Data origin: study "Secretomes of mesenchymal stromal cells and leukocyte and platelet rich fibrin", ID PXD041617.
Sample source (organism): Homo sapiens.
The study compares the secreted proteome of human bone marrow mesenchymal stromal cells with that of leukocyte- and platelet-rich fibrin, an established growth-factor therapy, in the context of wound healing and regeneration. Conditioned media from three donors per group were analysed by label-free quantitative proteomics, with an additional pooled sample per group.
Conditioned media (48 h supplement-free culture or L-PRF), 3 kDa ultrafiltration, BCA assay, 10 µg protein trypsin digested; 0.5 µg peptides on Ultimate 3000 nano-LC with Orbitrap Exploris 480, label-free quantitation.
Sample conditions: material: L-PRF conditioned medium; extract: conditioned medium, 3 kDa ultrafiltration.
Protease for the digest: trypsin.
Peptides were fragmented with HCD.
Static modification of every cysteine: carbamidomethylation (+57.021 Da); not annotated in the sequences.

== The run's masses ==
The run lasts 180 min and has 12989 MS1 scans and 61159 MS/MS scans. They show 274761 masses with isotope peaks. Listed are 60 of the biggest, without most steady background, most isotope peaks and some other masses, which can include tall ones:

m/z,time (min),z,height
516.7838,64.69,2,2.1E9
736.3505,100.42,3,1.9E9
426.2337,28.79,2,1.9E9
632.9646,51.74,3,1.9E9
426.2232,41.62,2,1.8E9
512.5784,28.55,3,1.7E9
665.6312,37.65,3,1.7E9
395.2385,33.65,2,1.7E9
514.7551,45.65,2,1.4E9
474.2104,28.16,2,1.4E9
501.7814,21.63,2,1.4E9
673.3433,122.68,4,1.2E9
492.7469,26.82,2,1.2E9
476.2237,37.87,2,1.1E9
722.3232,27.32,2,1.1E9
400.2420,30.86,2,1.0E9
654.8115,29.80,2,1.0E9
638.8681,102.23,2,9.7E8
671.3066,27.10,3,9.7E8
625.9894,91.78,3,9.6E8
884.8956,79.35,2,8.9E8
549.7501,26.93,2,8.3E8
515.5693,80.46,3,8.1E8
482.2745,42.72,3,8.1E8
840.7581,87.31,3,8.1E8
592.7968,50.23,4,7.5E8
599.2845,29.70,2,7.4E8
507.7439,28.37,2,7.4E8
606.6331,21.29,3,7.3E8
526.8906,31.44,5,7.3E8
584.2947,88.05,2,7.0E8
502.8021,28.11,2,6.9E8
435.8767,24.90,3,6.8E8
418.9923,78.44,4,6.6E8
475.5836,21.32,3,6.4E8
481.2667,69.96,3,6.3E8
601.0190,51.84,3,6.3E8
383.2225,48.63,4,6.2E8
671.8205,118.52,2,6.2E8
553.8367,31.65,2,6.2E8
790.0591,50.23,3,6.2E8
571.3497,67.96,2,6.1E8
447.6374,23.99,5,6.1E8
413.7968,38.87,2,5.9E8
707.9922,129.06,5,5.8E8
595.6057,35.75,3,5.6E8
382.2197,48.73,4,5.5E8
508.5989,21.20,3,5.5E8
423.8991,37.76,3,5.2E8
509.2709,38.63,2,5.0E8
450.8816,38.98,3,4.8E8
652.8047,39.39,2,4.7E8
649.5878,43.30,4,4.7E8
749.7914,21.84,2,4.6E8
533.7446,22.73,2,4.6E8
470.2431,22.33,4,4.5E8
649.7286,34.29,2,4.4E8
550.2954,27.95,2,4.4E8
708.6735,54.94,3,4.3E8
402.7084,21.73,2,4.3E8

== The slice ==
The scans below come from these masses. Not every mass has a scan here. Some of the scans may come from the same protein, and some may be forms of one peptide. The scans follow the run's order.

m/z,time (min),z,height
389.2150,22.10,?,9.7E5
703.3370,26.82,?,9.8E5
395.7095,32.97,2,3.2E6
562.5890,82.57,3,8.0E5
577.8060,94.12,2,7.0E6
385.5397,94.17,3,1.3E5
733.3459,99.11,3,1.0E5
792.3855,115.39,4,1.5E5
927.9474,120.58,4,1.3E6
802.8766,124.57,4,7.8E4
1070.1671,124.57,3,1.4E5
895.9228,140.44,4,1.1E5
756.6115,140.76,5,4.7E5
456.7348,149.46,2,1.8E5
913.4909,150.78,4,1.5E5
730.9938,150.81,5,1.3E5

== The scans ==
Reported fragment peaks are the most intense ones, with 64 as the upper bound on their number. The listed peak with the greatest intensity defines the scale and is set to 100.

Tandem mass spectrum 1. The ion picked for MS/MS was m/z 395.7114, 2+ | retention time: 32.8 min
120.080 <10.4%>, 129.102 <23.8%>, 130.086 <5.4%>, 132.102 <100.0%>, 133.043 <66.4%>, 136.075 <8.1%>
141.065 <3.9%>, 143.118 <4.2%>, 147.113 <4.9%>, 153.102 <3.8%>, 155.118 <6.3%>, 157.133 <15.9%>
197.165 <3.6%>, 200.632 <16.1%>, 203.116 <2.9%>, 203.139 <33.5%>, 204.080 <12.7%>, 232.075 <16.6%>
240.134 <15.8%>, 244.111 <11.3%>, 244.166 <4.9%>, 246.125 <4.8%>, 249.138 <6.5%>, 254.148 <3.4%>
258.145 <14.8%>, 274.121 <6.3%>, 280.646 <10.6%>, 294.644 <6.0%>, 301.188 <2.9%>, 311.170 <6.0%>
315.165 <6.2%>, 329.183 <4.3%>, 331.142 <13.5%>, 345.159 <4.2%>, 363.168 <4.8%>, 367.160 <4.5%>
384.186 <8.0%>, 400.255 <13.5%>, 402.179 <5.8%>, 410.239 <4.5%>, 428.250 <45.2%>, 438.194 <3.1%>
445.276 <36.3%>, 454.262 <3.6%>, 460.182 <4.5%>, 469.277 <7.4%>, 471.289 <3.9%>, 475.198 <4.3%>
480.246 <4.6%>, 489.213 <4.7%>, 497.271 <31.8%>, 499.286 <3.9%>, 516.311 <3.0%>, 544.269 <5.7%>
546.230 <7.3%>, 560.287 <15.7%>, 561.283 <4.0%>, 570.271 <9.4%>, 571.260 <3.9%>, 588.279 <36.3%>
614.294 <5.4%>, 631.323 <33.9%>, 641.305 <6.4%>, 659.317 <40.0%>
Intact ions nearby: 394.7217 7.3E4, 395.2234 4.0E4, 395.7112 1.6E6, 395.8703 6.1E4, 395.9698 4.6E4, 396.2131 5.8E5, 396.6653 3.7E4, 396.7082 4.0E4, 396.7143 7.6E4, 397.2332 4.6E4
Matches:
#1 KEGICAI 50%
#2 KEGICAL 50%
I/L variants: identical fragment masses.
Source protein: Plastin-2 (LCP1, P13796) (or a close relative)
What each peak is for the first candidate:
132.102 y1
133.043 immonium C(cam)
203.139 y2
240.134 b2-H2O
258.145 b2
294.644 b5++
315.165 b3
331.142 GIC internal
345.159 y3-H2O
363.168 y3
400.255 a4
402.179 GICA internal
410.239 b4-H2O
428.250 b4
460.182 EGIC internal
560.287 a5
570.271 b5-H2O
588.279 b5
631.323 a6
641.305 b6-H2O
659.317 b6

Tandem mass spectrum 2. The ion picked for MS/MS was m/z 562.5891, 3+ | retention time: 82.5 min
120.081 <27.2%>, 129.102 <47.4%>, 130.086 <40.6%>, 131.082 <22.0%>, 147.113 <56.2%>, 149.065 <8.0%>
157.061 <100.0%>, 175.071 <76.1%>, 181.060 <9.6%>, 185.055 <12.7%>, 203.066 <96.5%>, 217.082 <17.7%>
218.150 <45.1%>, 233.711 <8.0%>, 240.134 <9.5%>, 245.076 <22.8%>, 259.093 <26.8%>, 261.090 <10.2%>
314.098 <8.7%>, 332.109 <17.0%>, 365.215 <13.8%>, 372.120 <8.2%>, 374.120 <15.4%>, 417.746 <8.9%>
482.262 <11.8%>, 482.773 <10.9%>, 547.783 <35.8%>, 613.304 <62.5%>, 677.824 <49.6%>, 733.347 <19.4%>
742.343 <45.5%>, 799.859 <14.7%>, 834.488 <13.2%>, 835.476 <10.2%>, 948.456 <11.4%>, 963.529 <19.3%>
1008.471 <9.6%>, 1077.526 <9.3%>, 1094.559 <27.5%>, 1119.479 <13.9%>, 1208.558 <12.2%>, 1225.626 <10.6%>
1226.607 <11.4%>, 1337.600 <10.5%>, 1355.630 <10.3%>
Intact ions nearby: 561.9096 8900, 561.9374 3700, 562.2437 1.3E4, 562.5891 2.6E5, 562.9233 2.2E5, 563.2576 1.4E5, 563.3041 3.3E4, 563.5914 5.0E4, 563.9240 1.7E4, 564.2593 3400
Matches:
#1 SDEEMMELREAFAK 99%
Source protein: Plastin-2 (LCP1, P13796)
What each peak is:
120.081 immonium F
129.102 y1-H2O
130.086 y1-NH3
147.113 y1
175.071 a2
185.055 b2-H2O
203.066 b2
217.082 DE-CO internal
218.150 y2
245.076 DE internal
259.093 EE internal
261.090 EM internal
314.098 b3-H2O
332.109 b3
365.215 y3
374.120 DEE internal
417.746 y7++
482.262 y8++
547.783 y9++
613.304 y10++
677.824 y11++
733.347 y12-H2O++
742.343 y12++
799.859 y13++
834.488 y7
963.529 y8
1077.526 y9-NH3
1094.559 y9
1208.558 y10-NH3
1225.626 y10
1337.600 y11-NH3

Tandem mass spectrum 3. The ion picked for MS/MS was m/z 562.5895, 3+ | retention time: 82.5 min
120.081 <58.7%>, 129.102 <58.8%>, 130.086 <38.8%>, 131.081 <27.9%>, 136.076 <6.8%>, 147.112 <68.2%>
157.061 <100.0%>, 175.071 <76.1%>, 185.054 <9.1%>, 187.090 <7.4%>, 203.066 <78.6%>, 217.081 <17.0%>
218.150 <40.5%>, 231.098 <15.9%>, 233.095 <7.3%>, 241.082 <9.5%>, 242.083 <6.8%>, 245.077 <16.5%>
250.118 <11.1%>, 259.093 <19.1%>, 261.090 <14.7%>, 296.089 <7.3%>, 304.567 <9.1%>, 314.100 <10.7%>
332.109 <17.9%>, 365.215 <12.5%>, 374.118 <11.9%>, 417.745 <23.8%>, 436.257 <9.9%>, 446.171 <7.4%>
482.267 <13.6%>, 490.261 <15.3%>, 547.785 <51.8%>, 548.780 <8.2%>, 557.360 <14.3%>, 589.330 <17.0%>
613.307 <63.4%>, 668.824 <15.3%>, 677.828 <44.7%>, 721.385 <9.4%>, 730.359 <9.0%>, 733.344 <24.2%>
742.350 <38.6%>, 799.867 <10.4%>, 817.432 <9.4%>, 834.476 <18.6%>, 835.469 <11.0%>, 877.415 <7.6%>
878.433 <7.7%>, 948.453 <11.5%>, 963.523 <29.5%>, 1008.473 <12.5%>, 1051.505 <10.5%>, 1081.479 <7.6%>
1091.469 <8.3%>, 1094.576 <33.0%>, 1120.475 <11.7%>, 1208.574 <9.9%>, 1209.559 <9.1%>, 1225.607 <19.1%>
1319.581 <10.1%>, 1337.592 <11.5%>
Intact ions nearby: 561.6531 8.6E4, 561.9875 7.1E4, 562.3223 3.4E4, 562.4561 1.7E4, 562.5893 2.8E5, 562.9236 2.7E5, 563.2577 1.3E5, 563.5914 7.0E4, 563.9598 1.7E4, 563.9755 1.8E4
The same precursor as scan 2 and at about the same time. Recurring here: scan 2's y8++, y9, y9++, y10, y10++, y11++, y12++ and y13++.
Matches:
#1 SDEEMMELREAFAK 99%
Source protein: Plastin-2 (LCP1, P13796)
What each peak is:
120.081 immonium F
129.102 y1-H2O
130.086 y1-NH3
147.112 y1
175.071 a2
185.054 b2-H2O
203.066 b2
217.081 DE-CO internal
218.150 y2
231.098 EE-CO internal
233.095 EM-CO internal
241.082 EE-H2O internal
245.077 DE internal
259.093 EE internal
261.090 EM internal
314.100 b3-H2O
332.109 b3
365.215 y3
374.118 DEE internal
417.745 y7++
436.257 y4
482.267 y8++
547.785 y9++
613.307 y10++
668.824 y11-H2O++
677.828 y11++
733.344 y12-H2O++
742.350 y12++
799.867 y13++
834.476 y7
963.523 y8
1094.576 y9
1208.574 y10-NH3
1225.607 y10

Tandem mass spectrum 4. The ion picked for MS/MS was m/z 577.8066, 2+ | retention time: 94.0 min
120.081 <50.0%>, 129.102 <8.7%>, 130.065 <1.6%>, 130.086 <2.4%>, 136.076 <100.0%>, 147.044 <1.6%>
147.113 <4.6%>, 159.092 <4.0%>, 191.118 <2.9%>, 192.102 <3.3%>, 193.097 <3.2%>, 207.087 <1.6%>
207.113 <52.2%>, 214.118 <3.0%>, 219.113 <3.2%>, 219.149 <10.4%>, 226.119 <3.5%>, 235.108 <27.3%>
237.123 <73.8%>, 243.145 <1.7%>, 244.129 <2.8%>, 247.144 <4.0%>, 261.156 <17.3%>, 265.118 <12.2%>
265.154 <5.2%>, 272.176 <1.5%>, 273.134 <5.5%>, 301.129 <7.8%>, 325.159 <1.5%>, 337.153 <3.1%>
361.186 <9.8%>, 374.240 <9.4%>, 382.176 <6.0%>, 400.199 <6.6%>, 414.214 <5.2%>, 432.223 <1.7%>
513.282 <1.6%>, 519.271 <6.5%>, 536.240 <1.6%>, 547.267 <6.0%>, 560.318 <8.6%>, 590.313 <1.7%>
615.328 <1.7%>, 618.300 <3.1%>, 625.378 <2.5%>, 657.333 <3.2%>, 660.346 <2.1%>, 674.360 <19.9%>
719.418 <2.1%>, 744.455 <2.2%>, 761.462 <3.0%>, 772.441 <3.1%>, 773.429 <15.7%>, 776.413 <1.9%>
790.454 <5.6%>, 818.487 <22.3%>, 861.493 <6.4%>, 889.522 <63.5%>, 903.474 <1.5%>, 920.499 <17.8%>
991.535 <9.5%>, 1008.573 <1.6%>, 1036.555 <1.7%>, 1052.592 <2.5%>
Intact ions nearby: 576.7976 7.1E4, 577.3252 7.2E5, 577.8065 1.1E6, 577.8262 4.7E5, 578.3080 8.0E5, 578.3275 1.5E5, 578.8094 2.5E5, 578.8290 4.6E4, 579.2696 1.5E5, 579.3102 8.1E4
Matches:
#1 YAFVNWINK 99%
Source protein: Plastin-2 (LCP1, P13796) (or a close relative)
What each peak is:
120.081 immonium F
129.102 y1-H2O
130.086 y1-NH3
136.076 immonium Y
147.113 y1
159.092 immonium W
191.118 AF-CO internal
207.113 a2
214.118 VN internal
219.113 AF internal
219.149 FV-CO internal
235.108 b2
243.145 y2-H2O
244.129 y2-NH3
247.144 FV internal
261.156 y2
273.134 NW-CO internal
301.129 NW internal
361.186 FVN internal
374.240 y3
382.176 b3
400.199 VNW internal
414.214 NWI internal
432.223 AFVN internal
513.282 VNWI internal
547.267 FVNW internal
560.318 y4
657.333 y5-NH3
674.360 y5
773.429 y6
903.474 y7-NH3
920.499 y7
991.535 y8

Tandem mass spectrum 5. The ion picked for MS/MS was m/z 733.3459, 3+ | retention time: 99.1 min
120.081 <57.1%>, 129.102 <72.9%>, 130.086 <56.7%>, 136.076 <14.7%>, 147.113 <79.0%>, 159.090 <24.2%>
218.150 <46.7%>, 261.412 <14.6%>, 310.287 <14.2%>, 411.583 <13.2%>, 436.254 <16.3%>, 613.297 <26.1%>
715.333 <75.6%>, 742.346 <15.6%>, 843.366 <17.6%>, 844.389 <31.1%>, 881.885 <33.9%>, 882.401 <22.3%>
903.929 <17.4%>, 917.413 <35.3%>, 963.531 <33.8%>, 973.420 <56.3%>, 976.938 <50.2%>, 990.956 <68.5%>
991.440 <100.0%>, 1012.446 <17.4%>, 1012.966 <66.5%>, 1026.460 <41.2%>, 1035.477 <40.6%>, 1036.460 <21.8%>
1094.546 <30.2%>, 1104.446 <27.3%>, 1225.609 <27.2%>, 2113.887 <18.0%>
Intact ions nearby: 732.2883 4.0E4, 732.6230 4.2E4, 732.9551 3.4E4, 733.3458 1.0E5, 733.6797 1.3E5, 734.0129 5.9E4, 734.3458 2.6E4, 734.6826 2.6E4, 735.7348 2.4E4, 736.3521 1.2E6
Against scan 3, this peptide measures about 512.27 Da heavier. Shared peaks include that scan's y1, y2, y4, y8, y10, y10++ and y12++. Shifted by that mass: that scan's b2 to 715.333 (b7 here), b3 to 844.389 (b8 here).
Matches:
#1 [Acetyl]-ARGSVSDEEMMELREAFAK 99%
Source protein: Plastin-2 (LCP1, P13796)
What each peak is:
120.081 immonium F
129.102 y1-H2O
130.086 y1-NH3
147.113 y1
218.150 y2
436.254 y4
613.297 y10++
715.333 b7
742.346 y12++
843.366 y14++
844.389 b8
881.885 b15++
917.413 b16++
963.531 y8
973.420 b9
990.956 b17++
1026.460 b18++
1094.546 y9
1104.446 b10
1225.609 y10

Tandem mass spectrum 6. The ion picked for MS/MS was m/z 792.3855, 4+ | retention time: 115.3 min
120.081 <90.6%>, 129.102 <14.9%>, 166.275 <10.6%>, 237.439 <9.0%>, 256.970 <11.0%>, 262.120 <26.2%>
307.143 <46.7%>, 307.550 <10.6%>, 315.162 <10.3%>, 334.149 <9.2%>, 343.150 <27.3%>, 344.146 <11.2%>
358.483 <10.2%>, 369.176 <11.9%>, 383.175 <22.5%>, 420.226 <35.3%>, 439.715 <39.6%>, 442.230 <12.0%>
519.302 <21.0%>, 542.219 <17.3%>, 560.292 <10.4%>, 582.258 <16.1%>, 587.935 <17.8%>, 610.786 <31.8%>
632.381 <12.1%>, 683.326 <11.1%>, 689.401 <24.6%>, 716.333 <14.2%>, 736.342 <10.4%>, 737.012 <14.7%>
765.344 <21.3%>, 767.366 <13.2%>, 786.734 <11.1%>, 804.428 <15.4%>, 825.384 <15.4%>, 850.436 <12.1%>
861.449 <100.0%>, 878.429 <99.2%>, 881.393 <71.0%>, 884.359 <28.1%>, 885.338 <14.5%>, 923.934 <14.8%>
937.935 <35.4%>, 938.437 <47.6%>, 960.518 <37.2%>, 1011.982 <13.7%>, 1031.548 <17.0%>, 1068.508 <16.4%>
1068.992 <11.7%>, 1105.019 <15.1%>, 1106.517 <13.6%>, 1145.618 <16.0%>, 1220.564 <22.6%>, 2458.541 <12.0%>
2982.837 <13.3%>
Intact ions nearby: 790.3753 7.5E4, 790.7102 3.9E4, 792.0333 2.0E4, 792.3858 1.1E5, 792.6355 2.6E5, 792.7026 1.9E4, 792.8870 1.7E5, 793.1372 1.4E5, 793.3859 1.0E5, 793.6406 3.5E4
Matches:
#1 PDCRHVIPMNPNTNDLFNAVGDGIVLCK 99%
Source protein: Plastin-2 (LCP1, P13796)
What each peak is:
120.081 immonium F
129.102 y1-H2O
262.120 FN internal
307.143 y2
383.175 b6++
420.226 y3
439.715 b7++
542.219 PNTND internal
587.935 b15+++
610.786 b10++
632.381 y5
689.401 y6
716.333 b12++
736.342 b19+++
765.344 b6
804.428 y7
850.436 a7
861.449 y8
878.429 b7
881.393 b15++
937.935 b16++
938.437 b16++ isotope
960.518 y9
1031.548 y10
1106.517 b9
1220.564 b10

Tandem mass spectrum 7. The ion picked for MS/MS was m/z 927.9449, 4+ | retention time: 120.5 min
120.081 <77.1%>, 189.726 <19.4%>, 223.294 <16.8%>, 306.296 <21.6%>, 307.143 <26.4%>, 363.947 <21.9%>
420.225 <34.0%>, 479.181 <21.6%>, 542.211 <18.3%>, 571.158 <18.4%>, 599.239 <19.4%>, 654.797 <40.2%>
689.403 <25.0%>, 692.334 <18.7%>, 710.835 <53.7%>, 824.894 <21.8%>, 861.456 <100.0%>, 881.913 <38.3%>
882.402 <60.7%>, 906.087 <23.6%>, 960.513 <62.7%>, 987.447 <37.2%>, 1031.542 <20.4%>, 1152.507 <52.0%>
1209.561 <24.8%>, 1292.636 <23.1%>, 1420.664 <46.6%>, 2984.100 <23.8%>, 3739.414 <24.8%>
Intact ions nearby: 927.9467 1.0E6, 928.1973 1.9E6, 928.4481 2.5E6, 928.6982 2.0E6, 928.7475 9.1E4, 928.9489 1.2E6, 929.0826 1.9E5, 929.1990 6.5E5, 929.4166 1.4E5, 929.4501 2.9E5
Against scan 6, the neutral mass is about 542.24 Da heavier. Shared peaks include scan 6's y2, y3, y6, y8, y9 and y10. Moved by the same mass, divided by the ion's charge: scan 6's b7 to 1420.664 (b12 here), b7++ to 710.835 (b12++ here), b10++ to 881.913 (b15++ here), b12++ to 987.447 (b17++ here), b15++ to 1152.507 (b20++ here).
Matches:
#1 ALENDPDCRHVIPMNPNTNDLFNAVGDGIVLCK 90%
Source protein: Plastin-2 (LCP1, P13796)
What each peak is:
120.081 immonium F
307.143 y2
420.225 y3
689.403 y6
710.835 b12++
824.894 b14++
861.456 y8
881.913 b15++
960.513 y9
987.447 b17++
1031.542 y10
1152.507 b20++
1420.664 b12

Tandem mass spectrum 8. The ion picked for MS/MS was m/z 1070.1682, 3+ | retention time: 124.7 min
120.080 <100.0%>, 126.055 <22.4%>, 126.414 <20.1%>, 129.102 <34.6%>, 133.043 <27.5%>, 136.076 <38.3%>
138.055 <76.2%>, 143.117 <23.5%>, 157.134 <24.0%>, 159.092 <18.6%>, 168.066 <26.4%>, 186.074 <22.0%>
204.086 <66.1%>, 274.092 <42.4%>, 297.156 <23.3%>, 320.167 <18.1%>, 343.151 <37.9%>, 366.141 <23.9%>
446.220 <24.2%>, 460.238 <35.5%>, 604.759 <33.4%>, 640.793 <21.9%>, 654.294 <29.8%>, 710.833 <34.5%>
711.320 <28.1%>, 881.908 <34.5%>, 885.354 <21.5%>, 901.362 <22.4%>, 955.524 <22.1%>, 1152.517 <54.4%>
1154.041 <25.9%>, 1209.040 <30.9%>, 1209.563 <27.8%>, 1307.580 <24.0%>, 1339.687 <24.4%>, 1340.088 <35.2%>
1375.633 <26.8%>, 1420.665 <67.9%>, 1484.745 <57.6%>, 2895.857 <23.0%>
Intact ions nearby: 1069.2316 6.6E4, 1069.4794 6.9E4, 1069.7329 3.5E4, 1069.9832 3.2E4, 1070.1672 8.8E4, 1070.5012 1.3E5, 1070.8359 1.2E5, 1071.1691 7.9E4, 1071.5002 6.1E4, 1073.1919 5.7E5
Compared with scan 7, the neutral mass is about 500.27 Da lighter. The peaks in common include scan 7's b12, b12++, b15++ and b20++. Moved by the same mass: that scan's y9 to 460.238 (y5 here).
Matches:
#1 ALENDPDCRHVIPMNPNTNDLFNAVGDGI 90%
Source protein: Plastin-2 (LCP1, P13796)
What each peak is:
120.080 immonium F
133.043 immonium C(cam)
157.134 a2
460.238 y5
604.759 b10++
654.294 b11++
710.833 b12++
881.908 b15++
1152.517 b20++
1209.040 b21++
1307.580 b11
1420.665 b12

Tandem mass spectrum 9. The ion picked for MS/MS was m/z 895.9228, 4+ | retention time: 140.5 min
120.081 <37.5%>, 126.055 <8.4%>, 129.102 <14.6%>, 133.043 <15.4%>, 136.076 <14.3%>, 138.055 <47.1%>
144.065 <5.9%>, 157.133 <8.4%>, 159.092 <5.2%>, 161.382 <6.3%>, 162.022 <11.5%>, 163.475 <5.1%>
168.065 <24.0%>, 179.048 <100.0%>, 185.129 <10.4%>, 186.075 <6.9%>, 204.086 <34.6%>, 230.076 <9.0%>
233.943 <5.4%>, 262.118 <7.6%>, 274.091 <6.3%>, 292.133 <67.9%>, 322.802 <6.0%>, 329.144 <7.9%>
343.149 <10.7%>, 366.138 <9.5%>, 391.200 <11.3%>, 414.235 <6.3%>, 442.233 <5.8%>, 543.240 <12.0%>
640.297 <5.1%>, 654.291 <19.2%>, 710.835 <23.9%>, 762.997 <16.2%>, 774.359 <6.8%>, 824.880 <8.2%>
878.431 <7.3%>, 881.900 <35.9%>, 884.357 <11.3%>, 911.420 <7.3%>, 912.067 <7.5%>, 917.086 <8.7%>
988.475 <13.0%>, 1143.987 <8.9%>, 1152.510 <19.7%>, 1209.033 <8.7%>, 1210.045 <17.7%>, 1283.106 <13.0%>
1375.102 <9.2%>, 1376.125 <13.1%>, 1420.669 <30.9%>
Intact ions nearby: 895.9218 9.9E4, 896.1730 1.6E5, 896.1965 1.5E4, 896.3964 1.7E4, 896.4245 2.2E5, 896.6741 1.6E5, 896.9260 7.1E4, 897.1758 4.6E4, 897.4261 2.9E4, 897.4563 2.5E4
Against scan 7, the neutral mass is about 128.09 Da lighter. The peaks in common include scan 7's b12, b12++, b14++, b15++ and b20++. Shifted by that mass: that scan's y2 to 179.048 (y1 here), y3 to 292.133 (y2 here).
Matches:
#1 ALENDPDCRHVIPMNPNTNDLFNAVGDGIVLC 90%
Source protein: Plastin-2 (LCP1, P13796)
What each peak is:
120.081 immonium F
133.043 immonium C(cam)
157.133 a2
179.048 y1
185.129 b2
230.076 ND internal
262.118 FN internal
292.133 y2
329.144 VGDG internal
391.200 y3
543.240 b5
640.297 b6
654.291 b11++
710.835 b12++
824.880 b14++
881.900 b15++
917.086 b24+++
1143.987 b20-NH3++
1152.510 b20++
1420.669 b12

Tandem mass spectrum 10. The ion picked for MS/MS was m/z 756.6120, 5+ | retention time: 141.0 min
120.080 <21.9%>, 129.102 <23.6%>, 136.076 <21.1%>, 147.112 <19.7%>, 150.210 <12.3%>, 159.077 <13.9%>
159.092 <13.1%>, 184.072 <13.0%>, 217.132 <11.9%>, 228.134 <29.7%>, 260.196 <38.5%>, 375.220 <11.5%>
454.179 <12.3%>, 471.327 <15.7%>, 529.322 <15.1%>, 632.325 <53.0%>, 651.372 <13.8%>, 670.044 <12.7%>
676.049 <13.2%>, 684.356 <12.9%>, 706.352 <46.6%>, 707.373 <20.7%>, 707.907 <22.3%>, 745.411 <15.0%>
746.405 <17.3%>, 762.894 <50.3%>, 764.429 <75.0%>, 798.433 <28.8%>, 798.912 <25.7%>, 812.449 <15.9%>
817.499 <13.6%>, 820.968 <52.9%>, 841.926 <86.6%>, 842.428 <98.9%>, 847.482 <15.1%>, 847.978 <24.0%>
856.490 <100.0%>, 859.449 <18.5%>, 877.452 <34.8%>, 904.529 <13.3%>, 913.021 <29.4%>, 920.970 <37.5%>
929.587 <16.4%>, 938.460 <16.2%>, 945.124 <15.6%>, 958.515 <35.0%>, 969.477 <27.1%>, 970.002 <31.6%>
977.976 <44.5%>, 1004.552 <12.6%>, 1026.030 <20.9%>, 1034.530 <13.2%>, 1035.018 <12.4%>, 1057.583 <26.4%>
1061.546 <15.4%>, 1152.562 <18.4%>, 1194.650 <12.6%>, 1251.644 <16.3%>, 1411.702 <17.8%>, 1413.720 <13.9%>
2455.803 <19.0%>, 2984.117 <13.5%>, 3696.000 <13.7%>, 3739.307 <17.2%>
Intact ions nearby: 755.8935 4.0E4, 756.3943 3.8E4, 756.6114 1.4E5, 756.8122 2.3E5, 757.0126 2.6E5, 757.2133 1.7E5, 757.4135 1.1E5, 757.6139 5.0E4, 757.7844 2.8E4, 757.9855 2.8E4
Matches:
#1 KKLTPFTIQENLNLALNSASAIGCHVVNIGAEDLK 99%
Source protein: Plastin-2 (LCP1, P13796)
What each peak is:
120.080 immonium F
129.102 b2++
147.112 y1
159.077 SA internal
228.134 NL internal
260.196 y2
375.220 y3
471.327 b4
529.322 b9++
632.325 y6
676.049 b18+++
706.352 y13++
745.411 y7
762.894 y14++
764.429 b13++
812.449 b14-NH3++
820.968 b14++
841.926 y16++
842.428 y8-NH3
847.482 b15-H2O++
847.978 b15-NH3++
856.490 b15++
859.449 y8
877.452 y17++
904.529 b16-NH3++
913.021 b16++
920.970 y18++
929.587 b8
958.515 y9
969.477 y19-NH3++
977.976 y19++
1004.552 b18-H2O++
1034.530 y20++
1057.583 y10
1061.546 y21-NH3++
1194.650 y11
1411.702 y13

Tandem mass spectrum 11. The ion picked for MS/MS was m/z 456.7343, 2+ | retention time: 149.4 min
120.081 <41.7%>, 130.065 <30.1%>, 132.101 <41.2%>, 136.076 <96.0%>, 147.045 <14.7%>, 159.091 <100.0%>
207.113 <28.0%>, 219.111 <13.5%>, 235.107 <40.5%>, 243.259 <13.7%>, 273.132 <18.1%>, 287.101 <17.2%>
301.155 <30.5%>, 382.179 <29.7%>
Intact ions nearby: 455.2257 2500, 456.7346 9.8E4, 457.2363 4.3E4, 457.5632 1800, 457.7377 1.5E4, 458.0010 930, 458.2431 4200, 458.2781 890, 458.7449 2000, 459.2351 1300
Matches:
#1 YAFVNWI 85%
Source protein: Plastin-2 (LCP1, P13796) (or a close relative)
What each peak is:
120.081 immonium F
132.101 y1
136.076 immonium Y
159.091 immonium W
207.113 a2
219.111 AF internal
235.107 b2
382.179 b3

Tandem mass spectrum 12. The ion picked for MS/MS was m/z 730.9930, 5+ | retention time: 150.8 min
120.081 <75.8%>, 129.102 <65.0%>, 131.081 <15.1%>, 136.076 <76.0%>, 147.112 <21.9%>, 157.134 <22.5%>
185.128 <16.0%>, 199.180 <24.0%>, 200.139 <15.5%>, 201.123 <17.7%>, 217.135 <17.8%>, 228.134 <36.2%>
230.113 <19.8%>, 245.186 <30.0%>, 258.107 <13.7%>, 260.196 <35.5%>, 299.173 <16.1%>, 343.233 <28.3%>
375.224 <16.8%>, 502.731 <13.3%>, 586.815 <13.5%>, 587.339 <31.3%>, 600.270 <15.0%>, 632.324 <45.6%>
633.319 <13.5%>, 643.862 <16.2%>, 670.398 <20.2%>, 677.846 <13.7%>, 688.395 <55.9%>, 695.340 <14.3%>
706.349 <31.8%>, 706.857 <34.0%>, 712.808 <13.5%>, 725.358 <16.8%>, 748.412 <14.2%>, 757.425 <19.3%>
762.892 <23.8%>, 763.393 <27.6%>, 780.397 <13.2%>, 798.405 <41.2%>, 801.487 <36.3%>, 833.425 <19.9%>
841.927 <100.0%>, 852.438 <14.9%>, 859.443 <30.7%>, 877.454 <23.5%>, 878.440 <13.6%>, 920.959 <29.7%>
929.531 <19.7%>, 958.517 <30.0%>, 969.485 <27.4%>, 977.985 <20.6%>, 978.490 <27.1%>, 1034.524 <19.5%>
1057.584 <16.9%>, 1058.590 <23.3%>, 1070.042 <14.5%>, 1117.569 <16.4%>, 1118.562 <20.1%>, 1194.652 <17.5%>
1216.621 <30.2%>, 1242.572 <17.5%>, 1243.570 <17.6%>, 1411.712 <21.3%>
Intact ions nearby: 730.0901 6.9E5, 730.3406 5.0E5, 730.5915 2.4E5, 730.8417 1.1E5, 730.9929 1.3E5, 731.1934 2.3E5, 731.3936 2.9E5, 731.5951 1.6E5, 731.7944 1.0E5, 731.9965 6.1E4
Relative to scan 10, the neutral mass is about 128.09 Da lighter. Shared peaks include scan 10's y13, y13++, y14++, y16++, y17++, y18++, y19++ and y20++. Moved by the same mass: that scan's b4 to 343.233 (b3 here), b8 to 801.487 (b7 here).
Matches:
#1 KLTPFTIQENLNLALNSASAIGCHVVNIGAEDLK 99%
Source protein: Plastin-2 (LCP1, P13796)
What each peak is:
120.081 immonium F
129.102 y1-H2O
147.112 y1
157.134 LA-CO internal
185.128 LA internal
200.139 NL-CO internal
228.134 NL internal
230.113 ASA internal
258.107 QE internal
260.196 y2
343.233 b3
375.224 y3
586.815 b10++
632.324 y6
670.398 b6-H2O
677.846 y12++
688.395 b6
706.349 y13++
706.857 y13++ isotope
748.412 b13-NH3++
762.892 y14++
763.393 y14++ isotope
798.405 y15++
801.487 b7
833.425 y16-NH3++
841.927 y16++
859.443 y8
877.454 y17++
920.959 y18++
929.531 b8
958.517 y9
969.485 y19-NH3++
977.985 y19++
978.490 y19++ isotope
1034.524 y20++
1057.584 y10
1058.590 b9
1070.042 y21++
1117.569 y22-H2O++
1194.652 y11
1411.712 y13

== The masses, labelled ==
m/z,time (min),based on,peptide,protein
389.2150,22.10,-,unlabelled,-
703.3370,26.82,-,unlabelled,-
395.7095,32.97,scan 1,KEGICAI (I or L uncertain),LCP1 (or a close relative)
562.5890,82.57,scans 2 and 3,SDEEMMELREAFAK,LCP1
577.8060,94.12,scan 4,YAFVNWINK,LCP1 (or a close relative)
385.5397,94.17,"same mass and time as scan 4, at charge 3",YAFVNWINK,LCP1 (or a close relative)
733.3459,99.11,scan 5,[Acetyl]-ARGSVSDEEMMELREAFAK,LCP1
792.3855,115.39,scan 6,PDCRHVIPMNPNTNDLFNAVGDGIVLCK,LCP1
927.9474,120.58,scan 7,ALENDPDCRHVIPMNPNTNDLFNAVGDGIVLCK,LCP1
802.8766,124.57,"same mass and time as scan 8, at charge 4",ALENDPDCRHVIPMNPNTNDLFNAVGDGI,LCP1
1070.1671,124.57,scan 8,ALENDPDCRHVIPMNPNTNDLFNAVGDGI,LCP1
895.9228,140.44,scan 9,ALENDPDCRHVIPMNPNTNDLFNAVGDGIVLC,LCP1
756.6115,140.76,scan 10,KKLTPFTIQENLNLALNSASAIGCHVVNIGAEDLK,LCP1
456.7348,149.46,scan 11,YAFVNWI,LCP1 (or a close relative)
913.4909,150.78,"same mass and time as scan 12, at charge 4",KLTPFTIQENLNLALNSASAIGCHVVNIGAEDLK,LCP1
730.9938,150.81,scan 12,KLTPFTIQENLNLALNSASAIGCHVVNIGAEDLK,LCP1

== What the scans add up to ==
- Scans 1, 2, 3, 4, 5, 6, 7, 8, 9, 10, 11 and 12: 11 peptides of Plastin-2 (LCP1, P13796). These scans cover residues 2-20, 97-103, 124-165 and 183-217 of its 627 residues. 3 of the peptides could also come from a close relative.